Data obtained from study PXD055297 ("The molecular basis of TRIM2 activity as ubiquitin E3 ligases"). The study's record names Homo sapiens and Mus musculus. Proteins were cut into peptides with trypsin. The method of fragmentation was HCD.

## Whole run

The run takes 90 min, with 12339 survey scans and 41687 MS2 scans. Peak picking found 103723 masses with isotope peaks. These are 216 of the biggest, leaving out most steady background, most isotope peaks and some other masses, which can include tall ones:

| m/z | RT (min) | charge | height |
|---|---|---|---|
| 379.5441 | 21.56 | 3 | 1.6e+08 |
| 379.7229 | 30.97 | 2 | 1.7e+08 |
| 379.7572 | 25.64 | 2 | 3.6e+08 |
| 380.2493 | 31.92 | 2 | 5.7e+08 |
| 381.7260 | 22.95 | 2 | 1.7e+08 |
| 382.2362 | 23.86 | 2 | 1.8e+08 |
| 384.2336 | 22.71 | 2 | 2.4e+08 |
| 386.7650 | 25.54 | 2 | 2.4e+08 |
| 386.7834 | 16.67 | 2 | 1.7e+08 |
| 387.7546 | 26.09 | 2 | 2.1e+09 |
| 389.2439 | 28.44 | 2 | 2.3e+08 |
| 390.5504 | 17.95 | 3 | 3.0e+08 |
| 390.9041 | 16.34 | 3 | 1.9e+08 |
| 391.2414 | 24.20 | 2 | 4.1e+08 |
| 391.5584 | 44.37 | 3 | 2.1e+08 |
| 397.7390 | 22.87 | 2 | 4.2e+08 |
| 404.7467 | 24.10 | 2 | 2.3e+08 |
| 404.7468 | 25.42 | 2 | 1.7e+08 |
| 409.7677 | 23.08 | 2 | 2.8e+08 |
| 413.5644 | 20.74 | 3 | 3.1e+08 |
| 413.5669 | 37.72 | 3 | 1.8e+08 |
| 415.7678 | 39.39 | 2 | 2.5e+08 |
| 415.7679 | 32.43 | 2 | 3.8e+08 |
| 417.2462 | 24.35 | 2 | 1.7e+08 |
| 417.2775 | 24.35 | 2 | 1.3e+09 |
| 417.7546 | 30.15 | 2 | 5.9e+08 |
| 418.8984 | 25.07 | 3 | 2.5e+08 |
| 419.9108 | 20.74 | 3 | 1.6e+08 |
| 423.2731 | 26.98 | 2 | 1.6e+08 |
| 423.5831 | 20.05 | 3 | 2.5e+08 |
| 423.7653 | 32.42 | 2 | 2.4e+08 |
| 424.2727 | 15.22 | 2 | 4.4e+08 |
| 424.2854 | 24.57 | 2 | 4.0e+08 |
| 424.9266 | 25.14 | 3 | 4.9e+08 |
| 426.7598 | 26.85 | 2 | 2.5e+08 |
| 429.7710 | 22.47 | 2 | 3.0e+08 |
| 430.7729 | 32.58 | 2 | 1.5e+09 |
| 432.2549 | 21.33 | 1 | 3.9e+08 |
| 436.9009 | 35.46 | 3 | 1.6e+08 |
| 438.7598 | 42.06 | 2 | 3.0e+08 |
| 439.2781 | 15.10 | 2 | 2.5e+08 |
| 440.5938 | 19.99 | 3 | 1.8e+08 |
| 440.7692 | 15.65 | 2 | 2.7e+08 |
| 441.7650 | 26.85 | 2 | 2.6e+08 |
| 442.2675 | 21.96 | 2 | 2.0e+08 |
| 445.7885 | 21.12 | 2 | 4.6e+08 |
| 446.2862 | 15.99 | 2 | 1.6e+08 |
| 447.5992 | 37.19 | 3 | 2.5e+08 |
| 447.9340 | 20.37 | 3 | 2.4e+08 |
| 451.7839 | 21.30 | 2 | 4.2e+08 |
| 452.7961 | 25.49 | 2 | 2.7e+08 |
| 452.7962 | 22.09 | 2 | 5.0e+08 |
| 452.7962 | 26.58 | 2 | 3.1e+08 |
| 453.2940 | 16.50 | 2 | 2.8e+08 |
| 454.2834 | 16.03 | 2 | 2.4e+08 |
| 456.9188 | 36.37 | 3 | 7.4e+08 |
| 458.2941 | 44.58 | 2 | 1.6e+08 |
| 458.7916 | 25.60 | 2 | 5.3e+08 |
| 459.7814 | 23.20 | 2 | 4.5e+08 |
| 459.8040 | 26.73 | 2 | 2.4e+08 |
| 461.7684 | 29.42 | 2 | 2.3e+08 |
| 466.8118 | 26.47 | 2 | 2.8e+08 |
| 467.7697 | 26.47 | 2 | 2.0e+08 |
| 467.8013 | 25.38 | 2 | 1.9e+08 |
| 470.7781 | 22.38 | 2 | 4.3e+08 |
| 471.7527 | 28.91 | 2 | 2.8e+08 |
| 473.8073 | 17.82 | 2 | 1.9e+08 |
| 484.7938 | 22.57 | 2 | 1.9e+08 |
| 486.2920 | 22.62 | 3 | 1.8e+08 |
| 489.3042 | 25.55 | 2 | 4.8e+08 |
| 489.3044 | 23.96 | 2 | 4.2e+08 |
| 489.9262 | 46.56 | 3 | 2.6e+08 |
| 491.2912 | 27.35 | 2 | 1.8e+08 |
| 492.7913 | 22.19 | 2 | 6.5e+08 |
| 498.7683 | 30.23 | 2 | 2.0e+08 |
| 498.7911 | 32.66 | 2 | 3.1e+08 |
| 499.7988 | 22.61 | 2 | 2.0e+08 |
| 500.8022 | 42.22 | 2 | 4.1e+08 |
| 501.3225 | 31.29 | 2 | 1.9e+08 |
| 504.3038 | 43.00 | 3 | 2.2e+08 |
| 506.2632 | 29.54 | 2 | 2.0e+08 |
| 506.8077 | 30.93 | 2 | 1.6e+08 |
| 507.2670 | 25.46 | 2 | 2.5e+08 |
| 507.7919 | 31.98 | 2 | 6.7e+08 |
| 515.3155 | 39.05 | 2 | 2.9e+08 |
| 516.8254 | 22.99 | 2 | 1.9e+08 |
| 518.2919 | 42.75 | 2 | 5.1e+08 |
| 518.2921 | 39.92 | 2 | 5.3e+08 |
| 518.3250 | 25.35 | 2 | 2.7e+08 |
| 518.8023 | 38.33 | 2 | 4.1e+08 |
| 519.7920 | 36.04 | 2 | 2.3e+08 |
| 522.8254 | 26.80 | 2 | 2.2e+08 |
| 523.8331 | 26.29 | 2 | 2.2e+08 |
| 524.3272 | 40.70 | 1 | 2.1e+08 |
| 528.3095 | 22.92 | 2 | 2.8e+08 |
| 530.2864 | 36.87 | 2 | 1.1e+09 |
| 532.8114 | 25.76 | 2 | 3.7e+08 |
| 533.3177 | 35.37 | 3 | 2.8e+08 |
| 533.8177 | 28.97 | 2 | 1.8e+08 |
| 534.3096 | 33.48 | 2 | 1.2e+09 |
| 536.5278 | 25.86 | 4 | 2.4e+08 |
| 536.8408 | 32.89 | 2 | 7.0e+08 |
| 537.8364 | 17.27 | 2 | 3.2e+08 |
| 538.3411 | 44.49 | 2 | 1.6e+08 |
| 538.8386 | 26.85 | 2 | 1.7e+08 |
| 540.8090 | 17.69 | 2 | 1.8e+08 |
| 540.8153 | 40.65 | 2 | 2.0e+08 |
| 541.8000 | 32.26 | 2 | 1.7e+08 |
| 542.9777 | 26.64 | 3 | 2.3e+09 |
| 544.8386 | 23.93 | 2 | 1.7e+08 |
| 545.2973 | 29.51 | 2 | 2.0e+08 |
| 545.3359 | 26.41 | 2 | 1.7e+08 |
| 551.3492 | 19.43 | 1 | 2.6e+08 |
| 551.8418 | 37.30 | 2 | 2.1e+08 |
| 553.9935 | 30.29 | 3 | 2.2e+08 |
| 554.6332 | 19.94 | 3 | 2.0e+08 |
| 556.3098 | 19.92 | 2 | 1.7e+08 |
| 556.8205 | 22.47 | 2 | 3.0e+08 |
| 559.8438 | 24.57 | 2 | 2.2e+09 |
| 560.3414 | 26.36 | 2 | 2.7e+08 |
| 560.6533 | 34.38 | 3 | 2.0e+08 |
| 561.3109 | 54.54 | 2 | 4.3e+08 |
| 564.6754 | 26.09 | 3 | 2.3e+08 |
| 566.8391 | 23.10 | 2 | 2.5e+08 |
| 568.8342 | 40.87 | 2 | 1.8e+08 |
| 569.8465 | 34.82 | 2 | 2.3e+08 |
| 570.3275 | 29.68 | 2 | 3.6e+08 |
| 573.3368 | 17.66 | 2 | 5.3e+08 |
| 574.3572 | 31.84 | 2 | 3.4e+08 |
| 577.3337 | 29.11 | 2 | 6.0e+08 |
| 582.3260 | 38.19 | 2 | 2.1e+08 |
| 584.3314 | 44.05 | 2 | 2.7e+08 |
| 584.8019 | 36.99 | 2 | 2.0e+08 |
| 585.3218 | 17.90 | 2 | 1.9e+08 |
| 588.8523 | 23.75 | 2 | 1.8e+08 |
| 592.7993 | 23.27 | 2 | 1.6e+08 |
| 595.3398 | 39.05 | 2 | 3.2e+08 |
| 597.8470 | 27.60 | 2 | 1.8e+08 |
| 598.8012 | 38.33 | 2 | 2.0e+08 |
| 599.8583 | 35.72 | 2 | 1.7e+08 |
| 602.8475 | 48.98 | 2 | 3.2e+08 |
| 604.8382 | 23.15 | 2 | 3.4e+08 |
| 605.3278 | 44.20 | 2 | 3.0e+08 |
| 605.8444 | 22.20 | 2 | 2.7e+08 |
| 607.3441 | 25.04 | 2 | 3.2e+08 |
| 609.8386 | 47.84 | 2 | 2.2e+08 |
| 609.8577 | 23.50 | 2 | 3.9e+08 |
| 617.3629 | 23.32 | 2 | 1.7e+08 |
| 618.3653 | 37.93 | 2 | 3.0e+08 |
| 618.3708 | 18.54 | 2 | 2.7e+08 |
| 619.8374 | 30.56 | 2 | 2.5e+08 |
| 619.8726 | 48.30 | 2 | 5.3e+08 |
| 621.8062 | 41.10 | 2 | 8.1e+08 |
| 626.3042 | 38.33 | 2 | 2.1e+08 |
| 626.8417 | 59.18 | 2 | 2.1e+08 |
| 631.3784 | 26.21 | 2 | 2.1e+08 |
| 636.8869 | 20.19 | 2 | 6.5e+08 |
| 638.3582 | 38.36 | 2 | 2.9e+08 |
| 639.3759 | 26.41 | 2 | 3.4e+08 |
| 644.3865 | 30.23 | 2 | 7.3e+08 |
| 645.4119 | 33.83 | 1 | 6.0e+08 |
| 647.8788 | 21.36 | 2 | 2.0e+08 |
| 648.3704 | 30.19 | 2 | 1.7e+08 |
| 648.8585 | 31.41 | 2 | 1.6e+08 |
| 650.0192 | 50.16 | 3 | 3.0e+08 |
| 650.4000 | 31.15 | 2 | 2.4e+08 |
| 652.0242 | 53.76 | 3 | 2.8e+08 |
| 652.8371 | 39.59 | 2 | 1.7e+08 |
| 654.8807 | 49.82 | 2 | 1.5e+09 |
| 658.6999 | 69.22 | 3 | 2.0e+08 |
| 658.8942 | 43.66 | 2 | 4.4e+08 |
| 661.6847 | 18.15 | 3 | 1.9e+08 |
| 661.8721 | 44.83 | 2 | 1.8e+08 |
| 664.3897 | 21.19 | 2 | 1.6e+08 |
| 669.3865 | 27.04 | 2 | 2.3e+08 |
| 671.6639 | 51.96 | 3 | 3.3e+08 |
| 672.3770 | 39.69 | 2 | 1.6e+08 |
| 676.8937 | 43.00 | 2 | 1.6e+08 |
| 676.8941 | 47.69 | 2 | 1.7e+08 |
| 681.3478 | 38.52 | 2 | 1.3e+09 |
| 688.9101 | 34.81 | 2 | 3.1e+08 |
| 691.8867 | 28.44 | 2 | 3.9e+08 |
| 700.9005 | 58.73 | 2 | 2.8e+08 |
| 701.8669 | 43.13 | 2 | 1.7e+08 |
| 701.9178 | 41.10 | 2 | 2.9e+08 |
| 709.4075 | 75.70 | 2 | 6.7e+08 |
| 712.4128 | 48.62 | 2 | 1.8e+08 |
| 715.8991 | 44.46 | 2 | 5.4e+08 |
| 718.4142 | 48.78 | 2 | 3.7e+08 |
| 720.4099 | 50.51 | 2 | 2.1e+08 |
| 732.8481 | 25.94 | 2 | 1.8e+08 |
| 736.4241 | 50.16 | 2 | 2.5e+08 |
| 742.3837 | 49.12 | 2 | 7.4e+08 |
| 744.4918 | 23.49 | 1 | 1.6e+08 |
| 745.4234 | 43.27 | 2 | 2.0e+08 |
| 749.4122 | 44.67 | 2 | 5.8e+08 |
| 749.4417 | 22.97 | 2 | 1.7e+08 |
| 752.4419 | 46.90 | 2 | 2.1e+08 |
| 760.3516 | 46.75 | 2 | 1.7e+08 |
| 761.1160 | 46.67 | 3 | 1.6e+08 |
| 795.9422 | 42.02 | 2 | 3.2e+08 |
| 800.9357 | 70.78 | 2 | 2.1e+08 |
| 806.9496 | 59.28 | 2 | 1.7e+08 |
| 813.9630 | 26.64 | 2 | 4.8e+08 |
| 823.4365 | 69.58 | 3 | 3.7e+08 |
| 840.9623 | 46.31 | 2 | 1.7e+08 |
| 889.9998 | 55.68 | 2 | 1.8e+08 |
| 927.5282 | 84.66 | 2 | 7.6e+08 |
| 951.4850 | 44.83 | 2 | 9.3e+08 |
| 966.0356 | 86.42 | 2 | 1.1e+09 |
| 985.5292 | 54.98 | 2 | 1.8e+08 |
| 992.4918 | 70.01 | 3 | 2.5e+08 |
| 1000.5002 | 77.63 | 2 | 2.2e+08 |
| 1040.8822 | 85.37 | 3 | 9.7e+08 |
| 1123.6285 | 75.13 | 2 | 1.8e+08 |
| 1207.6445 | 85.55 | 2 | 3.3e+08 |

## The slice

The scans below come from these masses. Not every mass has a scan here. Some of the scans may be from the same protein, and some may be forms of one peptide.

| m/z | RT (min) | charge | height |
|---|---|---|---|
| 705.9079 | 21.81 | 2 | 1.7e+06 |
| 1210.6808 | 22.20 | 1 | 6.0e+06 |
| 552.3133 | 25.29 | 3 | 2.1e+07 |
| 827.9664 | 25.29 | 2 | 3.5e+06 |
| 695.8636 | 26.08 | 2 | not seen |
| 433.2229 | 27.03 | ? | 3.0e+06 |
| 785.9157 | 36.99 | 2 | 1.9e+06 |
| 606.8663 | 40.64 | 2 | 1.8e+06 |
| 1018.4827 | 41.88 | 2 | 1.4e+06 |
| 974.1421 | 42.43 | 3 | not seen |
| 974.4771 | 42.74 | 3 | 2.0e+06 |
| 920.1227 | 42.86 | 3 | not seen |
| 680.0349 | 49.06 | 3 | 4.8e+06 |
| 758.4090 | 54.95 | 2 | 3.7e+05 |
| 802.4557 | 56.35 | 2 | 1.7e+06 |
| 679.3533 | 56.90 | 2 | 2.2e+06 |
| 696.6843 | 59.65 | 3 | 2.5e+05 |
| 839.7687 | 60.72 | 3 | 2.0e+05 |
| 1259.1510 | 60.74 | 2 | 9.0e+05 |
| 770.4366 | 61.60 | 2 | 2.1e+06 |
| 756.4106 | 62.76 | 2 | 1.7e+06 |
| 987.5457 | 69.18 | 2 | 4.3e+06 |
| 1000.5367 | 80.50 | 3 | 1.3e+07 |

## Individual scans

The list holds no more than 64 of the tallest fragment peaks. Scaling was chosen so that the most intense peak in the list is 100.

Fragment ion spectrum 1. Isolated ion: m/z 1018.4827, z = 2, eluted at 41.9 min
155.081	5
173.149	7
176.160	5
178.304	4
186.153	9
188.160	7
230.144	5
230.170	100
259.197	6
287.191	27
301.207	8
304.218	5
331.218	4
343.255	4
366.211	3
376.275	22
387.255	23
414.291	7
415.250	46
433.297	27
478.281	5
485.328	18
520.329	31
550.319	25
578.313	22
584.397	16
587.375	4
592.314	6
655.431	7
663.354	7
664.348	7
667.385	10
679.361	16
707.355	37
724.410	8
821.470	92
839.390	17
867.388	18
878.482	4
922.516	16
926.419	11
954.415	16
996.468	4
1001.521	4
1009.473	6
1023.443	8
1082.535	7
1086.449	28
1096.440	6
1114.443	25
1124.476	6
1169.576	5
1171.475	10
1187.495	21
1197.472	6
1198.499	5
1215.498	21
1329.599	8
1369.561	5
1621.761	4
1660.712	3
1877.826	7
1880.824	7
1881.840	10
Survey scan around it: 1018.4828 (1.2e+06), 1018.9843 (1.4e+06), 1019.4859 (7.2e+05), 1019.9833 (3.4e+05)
What each peak is: [(376.28, "y1 +K[TMT6plex]"), (433.30, "y2 +G"), (520.33, "y3 +S"), (667.39, "y4 +F"), (724.41, "y5 +G"), (821.47, "y6 +P"), (922.52, "y7 +T"), (1082.54, "y8 +C[Carbamidomethyl]"), (1169.58, "y9 +S"), (1329.60, "y10 +C[Carbamidomethyl]"), (287.19, "b1 +[TMT6plex]-G"), (415.25, "b2 +Q"), (578.31, "b3 +Y"), (707.36, "b4 +E"), (867.39, "b5 +C[Carbamidomethyl]"), (954.42, "b6 +S"), (1114.44, "b7 +C[Carbamidomethyl]"), (1215.50, "b8 +T"), (1369.56, "b10 +PG"), (1660.71, "b13 +FSG"), (1096.44, "b7-H2O"), (1197.47, "b8-H2O"), (259.20, "a1"), (387.26, "a2"), (550.32, "a3"), (679.36, "a4"), (839.39, "a5"), (926.42, "a6"), (1086.45, "a7"), (1187.50, "a8"), (1009.47, "prec-H2O 2+"), (155.08, "int. PG"), (230.17, "intact tag")]
Call: [TMT6plex]-GQYEC[Carbamidomethyl]SC[Carbamidomethyl]TPGFSGK[TMT6plex] (0.99)
Source protein: Protein delta homolog 1 (Dlk1, Q09163)

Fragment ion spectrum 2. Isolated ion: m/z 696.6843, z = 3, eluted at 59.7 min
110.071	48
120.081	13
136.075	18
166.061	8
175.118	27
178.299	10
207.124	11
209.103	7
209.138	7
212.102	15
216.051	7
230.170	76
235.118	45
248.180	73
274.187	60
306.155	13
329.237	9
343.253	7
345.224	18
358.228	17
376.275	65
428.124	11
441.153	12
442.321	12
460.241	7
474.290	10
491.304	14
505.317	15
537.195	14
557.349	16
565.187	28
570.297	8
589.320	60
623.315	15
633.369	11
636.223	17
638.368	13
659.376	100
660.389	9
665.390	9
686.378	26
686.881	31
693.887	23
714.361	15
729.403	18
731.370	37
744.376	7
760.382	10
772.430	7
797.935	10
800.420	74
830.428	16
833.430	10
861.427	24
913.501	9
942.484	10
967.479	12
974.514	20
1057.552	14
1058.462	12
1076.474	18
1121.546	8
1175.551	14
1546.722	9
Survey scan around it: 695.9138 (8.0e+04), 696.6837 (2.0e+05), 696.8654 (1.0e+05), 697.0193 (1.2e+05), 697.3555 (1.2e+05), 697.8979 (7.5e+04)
What each peak is: [(175.12, "y1 +R"), (274.19, "y2 +V"), (731.37, "y7"), (830.43, "y8 +V"), (358.23, "b1 +[TMT6plex]-Q"), (714.36, "b5"), (861.43, "b6 +F"), (974.51, "b7 +L"), (1121.55, "b8 +M[Oxidation]"), (1057.55, "b8-CH4SO"), (833.43, "a6"), (110.07, "imm(H)"), (120.08, "imm(F)"), (230.17, "intact tag")]
Call: [TMT6plex]-QPDGSFLM[Oxidation]HVGGEVDVR (0.99)
Source protein: Protein farnesyltransferase subunit beta (Fntb, Q8K2I1)

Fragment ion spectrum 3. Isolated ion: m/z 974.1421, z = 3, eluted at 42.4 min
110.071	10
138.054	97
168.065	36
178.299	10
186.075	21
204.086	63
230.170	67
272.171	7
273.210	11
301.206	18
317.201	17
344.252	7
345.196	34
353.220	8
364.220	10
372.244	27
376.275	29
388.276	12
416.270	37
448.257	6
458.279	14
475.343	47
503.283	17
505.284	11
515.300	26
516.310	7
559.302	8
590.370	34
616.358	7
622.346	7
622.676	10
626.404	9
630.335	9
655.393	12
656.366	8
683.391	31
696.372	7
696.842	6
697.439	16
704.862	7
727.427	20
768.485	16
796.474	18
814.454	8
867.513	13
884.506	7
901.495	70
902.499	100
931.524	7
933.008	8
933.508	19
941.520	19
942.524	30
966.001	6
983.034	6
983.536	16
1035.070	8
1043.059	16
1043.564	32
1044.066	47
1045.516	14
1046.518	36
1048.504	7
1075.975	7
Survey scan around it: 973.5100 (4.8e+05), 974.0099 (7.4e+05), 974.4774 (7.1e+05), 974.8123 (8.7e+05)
What each peak is: [(376.28, "y1 +K[TMT6plex]"), (475.34, "y2 +V"), (590.37, "y3 +D"), (727.43, "y4 +H"), (364.22, "y4 2+"), (814.45, "y5 +S"), (901.50, "y6 +S"), (345.20, "b1 +[TMT6plex]-D"), (458.28, "b2 +L"), (515.30, "b3 +G"), (683.39, "b5 +PA"), (796.47, "b6 +L"), (867.51, "b7 +A"), (317.20, "a1"), (655.39, "a5"), (768.49, "a6"), (138.05, "HexNAc fragment oxonium"), (168.07, "HexNAc-2H2O oxonium"), (186.08, "HexNAc-H2O oxonium"), (204.09, "HexNAc oxonium"), (941.52, "Y0 2+"), (1043.06, "Y1 2+"), (353.22, "int. PALA"), (110.07, "imm(H)"), (230.17, "intact tag"), (1043.56, "Y1 2+ isotope"), (1044.07, "Y1 2+ 2nd isotope")]
Call: [TMT6plex]-DLGPALANSSHDVK[TMT6plex] carrying about 1038 Da of N-glycan of unsettled composition (0.90)
Source protein: Lysosomal acid glucosylceramidase (Gba1, P17439)

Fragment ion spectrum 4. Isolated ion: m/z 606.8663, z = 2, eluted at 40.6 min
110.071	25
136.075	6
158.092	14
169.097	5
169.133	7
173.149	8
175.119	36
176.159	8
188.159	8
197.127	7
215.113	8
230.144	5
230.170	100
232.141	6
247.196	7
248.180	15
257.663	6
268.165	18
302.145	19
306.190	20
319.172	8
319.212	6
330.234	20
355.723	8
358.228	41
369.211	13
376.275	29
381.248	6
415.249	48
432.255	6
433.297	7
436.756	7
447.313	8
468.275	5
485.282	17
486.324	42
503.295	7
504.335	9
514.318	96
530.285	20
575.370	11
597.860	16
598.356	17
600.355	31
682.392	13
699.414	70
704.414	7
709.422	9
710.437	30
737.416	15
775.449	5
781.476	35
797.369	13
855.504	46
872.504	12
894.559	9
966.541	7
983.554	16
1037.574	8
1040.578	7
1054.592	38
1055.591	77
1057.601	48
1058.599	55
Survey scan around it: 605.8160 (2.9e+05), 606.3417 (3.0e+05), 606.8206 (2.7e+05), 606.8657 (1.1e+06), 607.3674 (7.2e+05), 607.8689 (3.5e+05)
What each peak is: [(175.12, "y1 +R"), (232.14, "y2 +G"), (319.17, "y3 +S"), (432.26, "y4 +L"), (503.30, "y5 +A"), (699.41, "y7 +PV"), (855.50, "y9 +GV"), (358.23, "b1 +[TMT6plex]-Q"), (415.25, "b2 +G"), (514.32, "b3 +V"), (710.44, "b5 +PV"), (781.48, "b6 +A"), (894.56, "b7 +L"), (158.09, "y1-NH3"), (215.11, "y2-NH3"), (302.15, "y3-NH3"), (485.28, "y5-H2O"), (682.39, "y7-NH3"), (330.23, "a1"), (486.32, "a3"), (597.86, "prec-H2O 2+"), (598.36, "prec-NH3 2+"), (169.13, "int. VP-CO"), (197.13, "int. VP"), (268.17, "int. PVA"), (381.25, "int. PVAL"), (230.17, "intact tag")]
Call: [TMT6plex]-QGVPVALSGR (0.99)
Source protein: ATP-dependent RNA helicase DDX42 (Ddx42, Q810A7)

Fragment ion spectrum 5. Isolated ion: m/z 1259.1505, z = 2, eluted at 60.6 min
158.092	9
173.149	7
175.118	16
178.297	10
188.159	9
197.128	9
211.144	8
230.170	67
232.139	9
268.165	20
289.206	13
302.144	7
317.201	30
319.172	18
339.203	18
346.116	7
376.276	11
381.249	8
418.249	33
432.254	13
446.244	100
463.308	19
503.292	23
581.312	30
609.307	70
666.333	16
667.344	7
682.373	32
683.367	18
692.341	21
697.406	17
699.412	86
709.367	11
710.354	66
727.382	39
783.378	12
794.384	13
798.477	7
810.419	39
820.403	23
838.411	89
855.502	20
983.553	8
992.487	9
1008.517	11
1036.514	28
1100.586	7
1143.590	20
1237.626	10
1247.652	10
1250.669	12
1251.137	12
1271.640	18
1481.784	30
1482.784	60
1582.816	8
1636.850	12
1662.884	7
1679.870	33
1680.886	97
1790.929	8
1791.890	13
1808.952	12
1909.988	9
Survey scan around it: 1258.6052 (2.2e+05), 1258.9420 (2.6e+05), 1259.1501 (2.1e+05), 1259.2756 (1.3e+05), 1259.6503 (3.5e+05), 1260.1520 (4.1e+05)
Compared with scan 4, this peptide measures about 1304.57 Da heavier. Shared peaks include scan 4's y1, y2, y3, y4, y5, y7 and y9.
What each peak is: [(175.12, "y1 +R"), (232.14, "y2 +G"), (319.17, "y3 +S"), (432.25, "y4 +L"), (503.29, "y5 +A"), (699.41, "y7 +PV"), (798.48, "y8 +V"), (855.50, "y9 +G"), (983.55, "y10 +Q"), (1143.59, "y11 +C[Carbamidomethyl]"), (1271.64, "y12 +Q"), (1481.78, "y14 +PI"), (1679.87, "y16 +PT"), (317.20, "b1 +[TMT6plex]-S"), (446.24, "b2 +E"), (609.31, "b3 +Y"), (710.35, "b4 +T"), (838.41, "b5 +Q"), (1036.51, "b7 +PT"), (158.09, "y1-NH3"), (302.14, "y3-NH3"), (1790.93, "y17-NH3"), (692.34, "b4-H2O"), (820.40, "b5-H2O"), (289.21, "a1"), (418.25, "a2"), (581.31, "a3"), (810.42, "a5"), (1008.52, "a7"), (197.13, "int. VP"), (211.14, "int. PI"), (268.17, "int. PVA"), (339.20, "int. PIQ"), (346.12, "int. C[Carbamidomethyl]QG"), (381.25, "int. PVAL"), (230.17, "intact tag")]
Call: [TMT6plex]-SEYTQPTPIQC[Carbamidomethyl]QGVPVALSGR (0.99)
Source protein: ATP-dependent RNA helicase DDX42 (Ddx42, Q810A7)

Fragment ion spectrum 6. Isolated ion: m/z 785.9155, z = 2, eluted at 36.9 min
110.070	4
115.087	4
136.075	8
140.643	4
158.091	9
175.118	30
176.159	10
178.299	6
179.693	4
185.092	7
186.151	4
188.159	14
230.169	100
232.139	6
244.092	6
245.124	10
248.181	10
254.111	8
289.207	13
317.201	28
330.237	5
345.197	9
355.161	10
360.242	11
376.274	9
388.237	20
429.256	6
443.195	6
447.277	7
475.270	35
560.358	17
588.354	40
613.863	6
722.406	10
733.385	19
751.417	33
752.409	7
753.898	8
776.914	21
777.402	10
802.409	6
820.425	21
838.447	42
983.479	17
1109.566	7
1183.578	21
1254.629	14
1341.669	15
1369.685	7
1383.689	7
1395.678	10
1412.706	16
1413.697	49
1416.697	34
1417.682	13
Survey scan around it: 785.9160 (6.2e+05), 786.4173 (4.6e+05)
What each peak is: [(175.12, "y1 +R"), (733.39, "y7"), (983.48, "y9 +YS"), (1183.58, "y11 +SL"), (1254.63, "y12 +A"), (317.20, "b1 +[TMT6plex]-S"), (388.24, "b2 +A"), (475.27, "b3 +S"), (588.35, "b4 +L"), (751.42, "b5 +Y"), (838.45, "b6 +S"), (1109.57, "b9 +PSS"), (158.09, "y1-NH3"), (245.12, "y2-NH3"), (802.41, "y8-H2O"), (289.21, "a1"), (360.24, "a2"), (447.28, "a3"), (560.36, "a4"), (776.91, "prec-H2O 2+"), (777.40, "prec-NH3 2+"), (185.09, "int. SP"), (136.08, "imm(Y)"), (230.17, "intact tag")]
Call: [TMT6plex]-SASLYSPSSTVSR (0.99)
Source protein: E3 ubiquitin-protein ligase Topors (Topors, Q80Z37)

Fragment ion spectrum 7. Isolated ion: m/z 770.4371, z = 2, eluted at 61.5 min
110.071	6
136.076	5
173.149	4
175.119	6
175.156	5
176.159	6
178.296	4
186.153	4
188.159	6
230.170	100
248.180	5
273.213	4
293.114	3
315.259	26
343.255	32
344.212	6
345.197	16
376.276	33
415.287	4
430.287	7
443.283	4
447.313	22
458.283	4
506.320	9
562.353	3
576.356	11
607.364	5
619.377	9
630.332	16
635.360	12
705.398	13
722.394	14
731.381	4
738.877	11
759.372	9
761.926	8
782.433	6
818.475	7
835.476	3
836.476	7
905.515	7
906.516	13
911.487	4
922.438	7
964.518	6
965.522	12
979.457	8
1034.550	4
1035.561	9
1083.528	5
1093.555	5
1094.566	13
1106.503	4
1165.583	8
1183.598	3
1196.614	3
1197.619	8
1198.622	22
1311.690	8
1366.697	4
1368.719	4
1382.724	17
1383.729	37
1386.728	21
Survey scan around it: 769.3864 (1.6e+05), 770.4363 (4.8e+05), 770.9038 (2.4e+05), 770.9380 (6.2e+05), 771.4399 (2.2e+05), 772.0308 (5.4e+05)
What each peak is: [(376.28, "y1 +K[TMT6plex]"), (447.31, "y2 +A"), (576.36, "y3 +E"), (705.40, "y4 +E"), (818.48, "y5 +I"), (905.52, "y6 +S"), (1034.55, "y7 +E"), (1197.62, "y8 +Y"), (343.26, "b1 +[TMT6plex]-I"), (506.32, "b2 +Y"), (635.36, "b3 +E"), (722.39, "b4 +S"), (835.48, "b5 +I"), (964.52, "b6 +E"), (1093.56, "b7 +E"), (430.29, "y2-NH3"), (315.26, "a1"), (607.36, "a3"), (761.93, "prec-NH3 2+"), (136.08, "imm(Y)"), (230.17, "intact tag")]
Call: [TMT6plex]-IYESIEEAK[TMT6plex] (0.99)
Source protein: Rho-associated protein kinase 2 (Rock2, P70336)
Looks chimeric with: [TMT6plex]-DLGDEYGWK[TMT6plex] (2+, m/z 770.91): b2 458.28, y2 562.35, y3 619.38, b4 630.33, b5 759.37, y5 911.49, b6 922.44, b7 979.46, y7 1083.53, y8 1196.61

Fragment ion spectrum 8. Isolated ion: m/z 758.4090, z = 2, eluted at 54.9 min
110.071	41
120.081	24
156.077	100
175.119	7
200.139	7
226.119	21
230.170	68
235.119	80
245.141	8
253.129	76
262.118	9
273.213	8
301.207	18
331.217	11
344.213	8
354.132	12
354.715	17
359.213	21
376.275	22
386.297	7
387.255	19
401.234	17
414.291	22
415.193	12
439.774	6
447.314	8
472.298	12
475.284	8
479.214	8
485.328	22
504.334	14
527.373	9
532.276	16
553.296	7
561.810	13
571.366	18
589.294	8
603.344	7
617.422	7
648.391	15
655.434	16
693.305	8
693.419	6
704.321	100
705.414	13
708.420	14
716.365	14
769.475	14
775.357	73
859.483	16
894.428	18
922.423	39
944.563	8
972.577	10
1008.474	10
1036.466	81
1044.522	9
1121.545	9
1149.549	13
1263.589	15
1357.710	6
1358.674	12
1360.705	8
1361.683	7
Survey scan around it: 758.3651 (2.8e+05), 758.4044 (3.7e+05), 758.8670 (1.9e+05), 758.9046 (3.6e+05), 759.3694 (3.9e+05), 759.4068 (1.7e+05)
What each peak is: [(376.28, "y1 +K[TMT6plex]"), (1044.52, "y6"), (359.21, "b1 +[TMT6plex]-E"), (472.30, "b2 +L"), (716.37, "b4 +ED"), (331.22, "a1"), (230.17, "intact tag")]
Call: [TMT6plex]-ELEDAYW[Trp->Kynurenin]K[TMT6plex] (0.30)
Source protein: Coiled-coil domain-containing protein 124 (Ccdc124, Q9D8X2), if the peptide is right

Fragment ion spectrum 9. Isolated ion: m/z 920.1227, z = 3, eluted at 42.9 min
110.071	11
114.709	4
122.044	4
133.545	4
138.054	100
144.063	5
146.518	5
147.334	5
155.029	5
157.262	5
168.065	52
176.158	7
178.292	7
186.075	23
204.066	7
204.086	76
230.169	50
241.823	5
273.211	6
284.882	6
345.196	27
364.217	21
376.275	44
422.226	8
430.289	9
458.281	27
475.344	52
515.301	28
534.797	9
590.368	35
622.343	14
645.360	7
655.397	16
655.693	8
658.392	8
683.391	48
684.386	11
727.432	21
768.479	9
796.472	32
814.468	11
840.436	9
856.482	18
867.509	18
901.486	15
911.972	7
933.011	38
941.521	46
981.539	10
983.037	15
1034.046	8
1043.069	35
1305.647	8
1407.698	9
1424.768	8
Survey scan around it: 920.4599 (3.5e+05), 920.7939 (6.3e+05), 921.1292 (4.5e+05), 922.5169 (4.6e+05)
What each peak is: [(376.28, "y1 +K[TMT6plex]"), (475.34, "y2 +V"), (590.37, "y3 +D"), (727.43, "y4 +H"), (364.22, "y4 2+"), (814.47, "y5 +S"), (901.49, "y6 +S"), (684.39, "y11 2+"), (1424.77, "y12 +G"), (345.20, "b1 +[TMT6plex]-D"), (458.28, "b2 +L"), (515.30, "b3 +G"), (683.39, "b5 +PA"), (796.47, "b6 +L"), (867.51, "b7 +A"), (981.54, "b8 +N"), (1407.70, "b12"), (430.29, "a2"), (655.40, "a5"), (768.48, "a6"), (138.05, "HexNAc fragment oxonium"), (144.06, "HexNAc fragment oxonium"), (168.07, "HexNAc-2H2O oxonium"), (186.08, "HexNAc-H2O oxonium"), (204.09, "HexNAc oxonium"), (941.52, "Y0 2+"), (1043.07, "Y1 2+"), (110.07, "imm(H)"), (230.17, "intact tag")]
Call: [TMT6plex]-DLGPALANSSHDVK[TMT6plex] with an N-glycan of about 876 Da, composition not settled (0.90)
Source protein: Lysosomal acid glucosylceramidase (Gba1, P17439)

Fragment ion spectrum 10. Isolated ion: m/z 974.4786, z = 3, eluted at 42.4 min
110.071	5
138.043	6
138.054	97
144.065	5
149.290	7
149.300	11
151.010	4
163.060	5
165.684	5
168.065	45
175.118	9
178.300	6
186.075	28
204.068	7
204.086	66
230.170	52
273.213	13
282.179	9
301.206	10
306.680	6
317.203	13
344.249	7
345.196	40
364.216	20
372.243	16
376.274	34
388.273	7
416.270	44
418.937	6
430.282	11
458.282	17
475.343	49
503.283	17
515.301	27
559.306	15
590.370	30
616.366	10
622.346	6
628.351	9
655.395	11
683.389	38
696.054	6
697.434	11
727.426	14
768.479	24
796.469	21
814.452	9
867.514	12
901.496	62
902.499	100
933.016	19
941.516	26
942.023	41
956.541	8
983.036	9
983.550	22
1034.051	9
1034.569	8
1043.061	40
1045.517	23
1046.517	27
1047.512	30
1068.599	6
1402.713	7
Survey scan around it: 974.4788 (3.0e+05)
What each peak is: [(376.27, "y1 +K[TMT6plex]"), (475.34, "y2 +V"), (590.37, "y3 +D"), (727.43, "y4 +H"), (364.22, "y4 2+"), (814.45, "y5 +S"), (901.50, "y6 +S"), (345.20, "b1 +[TMT6plex]-D"), (458.28, "b2 +L"), (515.30, "b3 +G"), (683.39, "b5 +PA"), (796.47, "b6 +L"), (867.51, "b7 +A"), (1068.60, "b9 +NS"), (317.20, "a1"), (430.28, "a2"), (655.40, "a5"), (768.48, "a6"), (138.05, "HexNAc fragment oxonium"), (144.07, "HexNAc fragment oxonium"), (168.07, "HexNAc-2H2O oxonium"), (186.08, "HexNAc-H2O oxonium"), (204.09, "HexNAc oxonium"), (941.52, "Y0 2+"), (1043.06, "Y1 2+"), (282.18, "int. PAL"), (110.07, "imm(H)"), (230.17, "intact tag"), (942.02, "Y0 2+ isotope")]
Call: [TMT6plex]-DLGPALANSSHDVK[TMT6plex] plus an N-glycan near 1038 Da; its composition is open, taking the precursor as the M+1 isotope peak (0.90)
Source protein: Lysosomal acid glucosylceramidase (Gba1, P17439)

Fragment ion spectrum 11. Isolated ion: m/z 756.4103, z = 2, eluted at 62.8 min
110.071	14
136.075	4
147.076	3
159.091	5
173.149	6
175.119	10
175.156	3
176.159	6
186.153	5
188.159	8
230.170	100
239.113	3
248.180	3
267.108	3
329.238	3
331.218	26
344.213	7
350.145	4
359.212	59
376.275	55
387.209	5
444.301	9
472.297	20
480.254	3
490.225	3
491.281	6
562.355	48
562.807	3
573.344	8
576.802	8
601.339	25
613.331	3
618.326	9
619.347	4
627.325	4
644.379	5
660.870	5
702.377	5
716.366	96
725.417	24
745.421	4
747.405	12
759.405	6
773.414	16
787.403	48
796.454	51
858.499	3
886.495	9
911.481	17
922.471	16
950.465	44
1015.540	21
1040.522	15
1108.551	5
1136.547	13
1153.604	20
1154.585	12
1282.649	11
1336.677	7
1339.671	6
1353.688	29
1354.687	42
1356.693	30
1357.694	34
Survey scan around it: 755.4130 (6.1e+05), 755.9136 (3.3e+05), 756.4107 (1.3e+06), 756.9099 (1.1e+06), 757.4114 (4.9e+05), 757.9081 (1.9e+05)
What each peak is: [(376.28, "y1 +K[TMT6plex]"), (562.36, "y2 +W"), (725.42, "y3 +Y"), (796.45, "y4 +A"), (911.48, "y5 +D"), (1040.52, "y6 +E"), (1153.60, "y7 +L"), (359.21, "b1 +[TMT6plex]-E"), (472.30, "b2 +L"), (601.34, "b3 +E"), (716.37, "b4 +D"), (787.40, "b5 +A"), (950.47, "b6 +Y"), (1136.55, "b7 +W"), (331.22, "a1"), (444.30, "a2"), (573.34, "a3"), (759.41, "a5"), (922.47, "a6"), (1108.55, "a7"), (747.41, "prec-H2O 2+"), (136.08, "imm(Y)"), (159.09, "imm(W)"), (230.17, "intact tag")]
Call: [TMT6plex]-ELEDAYWK[TMT6plex] (0.99)
Source protein: Coiled-coil domain-containing protein 124 (Ccdc124, Q9D8X2)

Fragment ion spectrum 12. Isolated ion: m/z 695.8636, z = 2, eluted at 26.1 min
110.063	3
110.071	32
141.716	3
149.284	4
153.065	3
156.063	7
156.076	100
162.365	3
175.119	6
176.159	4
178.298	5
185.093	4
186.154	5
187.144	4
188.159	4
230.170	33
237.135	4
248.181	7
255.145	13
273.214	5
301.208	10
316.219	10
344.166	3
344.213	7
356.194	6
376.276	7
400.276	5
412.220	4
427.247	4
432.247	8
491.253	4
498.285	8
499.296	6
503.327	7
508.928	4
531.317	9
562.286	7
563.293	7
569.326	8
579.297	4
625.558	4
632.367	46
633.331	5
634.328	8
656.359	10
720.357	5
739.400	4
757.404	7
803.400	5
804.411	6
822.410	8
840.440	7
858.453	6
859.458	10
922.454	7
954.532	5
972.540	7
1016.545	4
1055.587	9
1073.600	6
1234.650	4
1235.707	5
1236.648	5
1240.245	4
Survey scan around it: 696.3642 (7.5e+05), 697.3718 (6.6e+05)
What each peak is: [(156.08, "y1 +H"), (255.15, "y2 +V"), (356.19, "y3 +T"), (344.21, "b1 +[TMT6plex]-N"), (491.25, "b2 +M[Oxidation]"), (562.29, "b3 +A"), (633.33, "b4 +A"), (720.36, "b5 +S"), (922.45, "b7 +TT"), (237.14, "y2-H2O"), (498.29, "b3-CH4SO"), (569.33, "b4-CH4SO"), (656.36, "b5-CH4SO"), (757.40, "b6-CH4SO"), (803.40, "b6-H2O"), (858.45, "b7-CH4SO"), (316.22, "a1"), (110.07, "imm(H)"), (230.17, "intact tag")]
Call: [TMT6plex]-NM[Oxidation]AASTTITVH (0.99)
Source protein: CD166 antigen (Alcam, Q61490)

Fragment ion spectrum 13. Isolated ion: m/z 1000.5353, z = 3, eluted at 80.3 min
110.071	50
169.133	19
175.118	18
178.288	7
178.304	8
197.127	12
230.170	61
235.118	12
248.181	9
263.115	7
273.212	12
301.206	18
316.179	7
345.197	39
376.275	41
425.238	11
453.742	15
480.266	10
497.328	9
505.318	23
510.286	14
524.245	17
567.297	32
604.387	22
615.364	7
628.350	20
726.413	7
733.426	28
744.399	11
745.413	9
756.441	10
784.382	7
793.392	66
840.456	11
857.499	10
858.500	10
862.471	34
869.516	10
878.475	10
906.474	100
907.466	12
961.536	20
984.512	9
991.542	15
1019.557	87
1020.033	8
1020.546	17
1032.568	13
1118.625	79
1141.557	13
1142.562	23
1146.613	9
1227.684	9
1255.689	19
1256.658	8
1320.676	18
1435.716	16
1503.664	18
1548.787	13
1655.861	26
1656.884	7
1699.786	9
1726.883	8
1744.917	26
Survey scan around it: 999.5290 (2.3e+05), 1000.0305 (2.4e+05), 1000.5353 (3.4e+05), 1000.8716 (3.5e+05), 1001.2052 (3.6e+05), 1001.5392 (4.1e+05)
What each peak is: [(376.28, "y1 +K[TMT6plex]"), (505.32, "y2 +E"), (604.39, "y3 +V"), (733.43, "y4 +E"), (862.47, "y5 +E"), (961.54, "y6 +V"), (1032.57, "y7 +A"), (1146.61, "y8 +N"), (1320.68, "y10 +SS"), (1435.72, "y11 +D"), (1548.79, "y12 +L"), (1744.92, "y14 +PV"), (480.27, "b2 +[TMT6plex]-SY"), (567.30, "b3 +S"), (793.39, "b5 +PE"), (906.47, "b6 +L"), (1019.56, "b7 +I"), (1118.63, "b8 +V"), (1255.69, "b9 +H"), (628.35, "b9 2+"), (726.41, "b11 2+ +PV"), (840.46, "b13 2+ +LD"), (984.51, "b16 2+ +SSN"), (1020.03, "b17 2+ +A"), (1726.88, "y14-H2O"), (878.48, "a6"), (1227.68, "a9"), (169.13, "int. PV-CO"), (197.13, "int. PV"), (235.12, "int. HP"), (425.24, "int. PVLD"), (110.07, "imm(H)"), (230.17, "intact tag")]
Call: [TMT6plex]-SYSPELIVHPVLDSSNAVEEVEK[TMT6plex] (0.99)
Source protein: ATP-dependent (S)-NAD(P)H-hydrate dehydratase (Naxd, Q9CZ42)

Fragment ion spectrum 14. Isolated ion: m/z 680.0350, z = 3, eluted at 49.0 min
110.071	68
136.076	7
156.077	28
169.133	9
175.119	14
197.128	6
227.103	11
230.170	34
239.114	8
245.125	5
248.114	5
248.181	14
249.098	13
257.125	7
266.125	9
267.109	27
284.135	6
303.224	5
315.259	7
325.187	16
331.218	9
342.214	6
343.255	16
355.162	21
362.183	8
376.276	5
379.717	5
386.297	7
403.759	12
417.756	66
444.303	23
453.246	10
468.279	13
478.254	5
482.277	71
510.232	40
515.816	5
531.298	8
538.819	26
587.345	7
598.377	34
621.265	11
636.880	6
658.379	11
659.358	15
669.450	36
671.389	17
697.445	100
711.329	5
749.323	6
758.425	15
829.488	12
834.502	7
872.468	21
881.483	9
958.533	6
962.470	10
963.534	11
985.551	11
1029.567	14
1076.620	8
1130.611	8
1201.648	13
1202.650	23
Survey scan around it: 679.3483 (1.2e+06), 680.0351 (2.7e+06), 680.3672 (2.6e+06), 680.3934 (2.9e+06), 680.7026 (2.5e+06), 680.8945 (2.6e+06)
What each peak is: [(156.08, "y1 +H"), (284.14, "y2 +Q"), (510.23, "y4 +PE"), (962.47, "y8"), (343.26, "b1 +[TMT6plex]-L"), (444.30, "b2 +T"), (598.38, "b4 +PG"), (697.45, "b5 +V"), (834.50, "b6 +H"), (417.76, "b6 2+"), (482.28, "b7 2+ +E"), (538.82, "b8 2+ +L"), (587.35, "b9 2+ +P"), (636.88, "b10 2+ +V"), (266.13, "y2-H2O"), (267.11, "y2-NH3"), (621.27, "y5-NH3"), (749.32, "y6-NH3"), (315.26, "a1"), (669.45, "a5"), (169.13, "int. PV-CO"), (197.13, "int. PV"), (227.10, "int. PE"), (257.13, "int. QQ"), (325.19, "int. PVQ"), (355.16, "int. QPE"), (453.25, "int. PVQQ"), (110.07, "imm(H)"), (230.17, "intact tag")]
Call: [TMT6plex]-LTPGVHELPVQQPEQH (0.99)
Source protein: Protein delta homolog 1 (Dlk1, Q09163)

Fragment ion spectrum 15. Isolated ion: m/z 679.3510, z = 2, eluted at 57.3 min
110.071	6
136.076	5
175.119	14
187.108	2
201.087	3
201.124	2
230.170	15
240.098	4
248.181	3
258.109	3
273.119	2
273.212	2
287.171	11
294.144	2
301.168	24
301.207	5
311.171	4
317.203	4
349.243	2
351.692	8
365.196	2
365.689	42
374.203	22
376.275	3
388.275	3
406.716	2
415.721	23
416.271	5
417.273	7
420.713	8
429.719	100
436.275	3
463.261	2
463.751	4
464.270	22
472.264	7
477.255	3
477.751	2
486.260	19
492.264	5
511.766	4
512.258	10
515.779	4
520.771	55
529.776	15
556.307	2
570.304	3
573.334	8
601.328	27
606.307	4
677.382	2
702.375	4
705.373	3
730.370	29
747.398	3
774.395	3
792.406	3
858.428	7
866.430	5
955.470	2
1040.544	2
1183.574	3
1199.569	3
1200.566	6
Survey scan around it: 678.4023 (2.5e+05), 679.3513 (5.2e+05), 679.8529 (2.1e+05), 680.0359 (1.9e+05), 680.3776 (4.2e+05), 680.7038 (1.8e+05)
What each peak is: [(175.12, "y1 +R"), (866.43, "y7"), (492.26, "b2 +[TMT6plex]-FD"), (606.31, "b3 +N"), (705.37, "b4 +V"), (792.41, "b5 +S"), (955.47, "b6 +Y"), (1183.57, "b8 +LD"), (273.12, "y2-NH3"), (774.40, "b5-H2O"), (349.24, "a1"), (464.27, "a2"), (677.38, "a4"), (136.08, "imm(Y)"), (230.17, "intact tag")]
Call: [TMT6plex]-FDNVSYLDR (0.90)
Source protein: E3 ubiquitin-protein ligase Topors (Topors, Q80Z37)

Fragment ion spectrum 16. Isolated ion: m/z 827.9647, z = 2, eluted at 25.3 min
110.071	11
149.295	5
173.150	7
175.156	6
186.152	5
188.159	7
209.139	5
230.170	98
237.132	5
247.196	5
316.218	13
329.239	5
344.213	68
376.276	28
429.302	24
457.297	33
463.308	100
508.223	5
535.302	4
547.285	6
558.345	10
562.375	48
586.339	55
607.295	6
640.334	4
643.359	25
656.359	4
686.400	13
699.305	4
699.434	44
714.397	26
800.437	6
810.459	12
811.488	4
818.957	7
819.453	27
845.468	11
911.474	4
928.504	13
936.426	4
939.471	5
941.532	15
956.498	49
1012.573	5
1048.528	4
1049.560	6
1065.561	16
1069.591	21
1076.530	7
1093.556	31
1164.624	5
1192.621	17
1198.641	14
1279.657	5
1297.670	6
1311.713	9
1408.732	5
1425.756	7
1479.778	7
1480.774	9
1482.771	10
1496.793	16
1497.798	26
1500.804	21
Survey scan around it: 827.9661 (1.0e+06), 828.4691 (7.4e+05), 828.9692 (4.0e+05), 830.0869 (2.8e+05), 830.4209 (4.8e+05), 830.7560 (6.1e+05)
What each peak is: [(376.28, "y1 +K[TMT6plex]"), (463.31, "y2 +S"), (562.38, "y3 +V"), (699.43, "y4 +H"), (941.53, "y6 +NQ"), (1012.57, "y7 +A"), (1069.59, "y8 +G"), (535.30, "y8 2+"), (1198.64, "y9 +E"), (1311.71, "y10 +L"), (656.36, "y10 2+"), (344.21, "b1 +[TMT6plex]-N"), (457.30, "b2 +L"), (586.34, "b3 +E"), (643.36, "b4 +G"), (714.40, "b5 +A"), (956.50, "b7 +NQ"), (1093.56, "b8 +H"), (547.29, "b8 2+"), (1192.62, "b9 +V"), (1279.66, "b10 +S"), (640.33, "b10 2+"), (810.46, "y5-NH3"), (939.47, "b7-NH3"), (1076.53, "b8-NH3"), (316.22, "a1"), (429.30, "a2"), (558.35, "a3"), (686.40, "a5"), (928.50, "a7"), (1065.56, "a8"), (1164.62, "a9"), (818.96, "prec-H2O 2+"), (819.45, "prec-NH3 2+"), (110.07, "imm(H)"), (230.17, "intact tag")]
Call: [TMT6plex]-NLEGANQHVSK[TMT6plex] (0.99)
Source protein: ATP-dependent RNA helicase DDX42 (Ddx42, Q810A7)

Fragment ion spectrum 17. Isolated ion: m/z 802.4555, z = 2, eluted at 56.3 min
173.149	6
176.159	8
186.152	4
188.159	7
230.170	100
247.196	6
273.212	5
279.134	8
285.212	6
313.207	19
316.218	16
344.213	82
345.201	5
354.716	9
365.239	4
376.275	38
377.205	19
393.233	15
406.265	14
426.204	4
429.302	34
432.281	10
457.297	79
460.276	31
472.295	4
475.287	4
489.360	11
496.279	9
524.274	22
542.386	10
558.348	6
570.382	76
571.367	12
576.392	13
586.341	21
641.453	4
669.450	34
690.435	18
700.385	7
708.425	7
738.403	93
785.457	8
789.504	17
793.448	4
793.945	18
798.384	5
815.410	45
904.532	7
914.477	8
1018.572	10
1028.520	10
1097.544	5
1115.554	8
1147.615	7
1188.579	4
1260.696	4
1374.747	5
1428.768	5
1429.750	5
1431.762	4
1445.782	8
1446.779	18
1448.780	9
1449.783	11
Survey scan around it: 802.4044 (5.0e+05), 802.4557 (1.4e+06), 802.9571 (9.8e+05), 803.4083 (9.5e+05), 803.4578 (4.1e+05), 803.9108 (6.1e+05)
What each peak is: [(376.28, "y1 +K[TMT6plex]"), (489.36, "y2 +L"), (576.39, "y3 +S"), (690.44, "y4 +N"), (789.50, "y5 +V"), (904.53, "y6 +D"), (1018.57, "y7 +N"), (1147.62, "y8 +E"), (1260.70, "y9 +L"), (344.21, "b1 +[TMT6plex]-N"), (457.30, "b2 +L"), (586.34, "b3 +E"), (700.39, "b4 +N"), (815.41, "b5 +D"), (914.48, "b6 +V"), (1028.52, "b7 +N"), (1115.55, "b8 +S"), (798.38, "b5-NH3"), (1097.54, "b8-H2O"), (316.22, "a1"), (429.30, "a2"), (558.35, "a3"), (793.45, "prec-H2O 2+"), (793.95, "prec-NH3 2+"), (230.17, "intact tag")]
Call: [TMT6plex]-NLENDVNSLK[TMT6plex] (0.99)
Source protein: Rho-associated protein kinase 2 (Rock2, P70336)

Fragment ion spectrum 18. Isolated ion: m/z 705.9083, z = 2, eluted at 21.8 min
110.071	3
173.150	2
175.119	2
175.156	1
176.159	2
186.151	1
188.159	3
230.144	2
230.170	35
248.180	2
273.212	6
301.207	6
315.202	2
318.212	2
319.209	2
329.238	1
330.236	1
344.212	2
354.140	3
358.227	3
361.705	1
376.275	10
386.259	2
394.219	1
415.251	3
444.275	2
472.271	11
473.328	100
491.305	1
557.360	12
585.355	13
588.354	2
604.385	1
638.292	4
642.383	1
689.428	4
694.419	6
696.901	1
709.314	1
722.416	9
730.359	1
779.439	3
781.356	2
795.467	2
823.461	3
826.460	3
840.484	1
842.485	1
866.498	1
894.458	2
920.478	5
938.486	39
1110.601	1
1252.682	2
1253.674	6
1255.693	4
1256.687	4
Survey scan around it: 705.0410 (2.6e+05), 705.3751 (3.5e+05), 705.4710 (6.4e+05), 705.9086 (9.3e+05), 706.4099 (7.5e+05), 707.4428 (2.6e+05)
What each peak is: [(376.28, "y1 +K[TMT6plex]"), (473.33, "y2 +P"), (588.35, "y3 +D"), (826.46, "y5 +HT"), (1110.60, "y9"), (301.21, "b1 +[TMT6plex]-A"), (358.23, "b2 +G"), (415.25, "b3 +G"), (472.27, "b4 +G"), (585.36, "b5 +L"), (722.42, "b6 +H"), (823.46, "b7 +T"), (938.49, "b8 +D"), (920.48, "b8-H2O"), (273.21, "a1"), (330.24, "a2"), (444.28, "a4"), (557.36, "a5"), (694.42, "a6"), (795.47, "a7"), (696.90, "prec-H2O 2+"), (354.14, "int. HTD"), (110.07, "imm(H)"), (230.17, "intact tag")]
Call: [TMT6plex]-AGGGLHTDPK[TMT6plex] (0.99)
Source protein: Iron-sulfur clusters transporter ABCB7, mitochondrial (Abcb7, Q61102)

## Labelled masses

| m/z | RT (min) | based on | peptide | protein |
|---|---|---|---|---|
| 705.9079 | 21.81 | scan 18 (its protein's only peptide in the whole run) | [TMT6plex]-AGGGLHTDPK[TMT6plex] | Abcb7 (rests on one peptide) |
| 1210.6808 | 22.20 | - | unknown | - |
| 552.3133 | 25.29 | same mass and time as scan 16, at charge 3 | [TMT6plex]-NLEGANQHVSK[TMT6plex] | Ddx42 |
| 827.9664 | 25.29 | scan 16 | [TMT6plex]-NLEGANQHVSK[TMT6plex] | Ddx42 |
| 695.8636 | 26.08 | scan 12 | [TMT6plex]-NM[Oxidation]AASTTITVH | Alcam |
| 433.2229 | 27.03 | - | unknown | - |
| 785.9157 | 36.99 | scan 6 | [TMT6plex]-SASLYSPSSTVSR | Topors |
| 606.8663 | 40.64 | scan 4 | [TMT6plex]-QGVPVALSGR | Ddx42 |
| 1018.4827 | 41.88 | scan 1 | [TMT6plex]-GQYEC[Carbamidomethyl]SC[Carbamidomethyl]TPGFSGK[TMT6plex] | Dlk1 |
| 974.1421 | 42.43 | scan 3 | [TMT6plex]-DLGPALANSSHDVK[TMT6plex], glycosylated (about 1038 Da of glycan, composition uncertain) | Gba1 |
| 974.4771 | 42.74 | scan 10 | [TMT6plex]-DLGPALANSSHDVK[TMT6plex] carrying about 1038 Da of N-glycan of unsettled composition, taking the precursor as the M+1 isotope peak | Gba1 |
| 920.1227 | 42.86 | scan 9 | [TMT6plex]-DLGPALANSSHDVK[TMT6plex], glycosylated (about 876 Da of glycan, composition uncertain) | Gba1 |
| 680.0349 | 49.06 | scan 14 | [TMT6plex]-LTPGVHELPVQQPEQH | Dlk1 |
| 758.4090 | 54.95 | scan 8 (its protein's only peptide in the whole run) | [TMT6plex]-ELEDAYW[Trp->Kynurenin]K[TMT6plex] (only a guess) | Ccdc124, if the peptide is right (rests on one peptide) |
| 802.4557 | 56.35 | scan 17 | [TMT6plex]-NLENDVNSLK[TMT6plex] | Rock2 |
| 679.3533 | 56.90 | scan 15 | [TMT6plex]-FDNVSYLDR | Topors |
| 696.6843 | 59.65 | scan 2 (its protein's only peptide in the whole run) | [TMT6plex]-QPDGSFLM[Oxidation]HVGGEVDVR | Fntb (rests on one peptide) |
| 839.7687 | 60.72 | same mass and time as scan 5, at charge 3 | [TMT6plex]-SEYTQPTPIQC[Carbamidomethyl]QGVPVALSGR | Ddx42 |
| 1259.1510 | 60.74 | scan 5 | [TMT6plex]-SEYTQPTPIQC[Carbamidomethyl]QGVPVALSGR | Ddx42 |
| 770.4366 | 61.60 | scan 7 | [TMT6plex]-IYESIEEAK[TMT6plex] | Rock2 |
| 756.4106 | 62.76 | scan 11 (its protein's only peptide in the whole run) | [TMT6plex]-ELEDAYWK[TMT6plex] | Ccdc124 (rests on one peptide) |
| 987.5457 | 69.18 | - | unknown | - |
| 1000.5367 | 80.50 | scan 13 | [TMT6plex]-SYSPELIVHPVLDSSNAVEEVEK[TMT6plex] | Naxd |

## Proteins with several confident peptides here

- Scans 1 and 14: 2 peptides of Protein delta homolog 1 (Dlk1, Q09163). These scans cover residues 109-122 and 270-285 of its 385 residues.
- Scans 4, 5 and 16: 3 peptides of ATP-dependent RNA helicase DDX42 (Ddx42, Q810A7). These scans cover residues 271-291 and 616-626 of its 929 residues.
- Scans 6 and 15: 2 peptides of E3 ubiquitin-protein ligase Topors (Topors, Q80Z37). These scans cover residues 111-119 and 191-203 of its 1033 residues.
- Scans 7 and 17: 2 peptides of Rho-associated protein kinase 2 (Rock2, P70336). These scans cover residues 528-537 and 721-729 of its 1388 residues.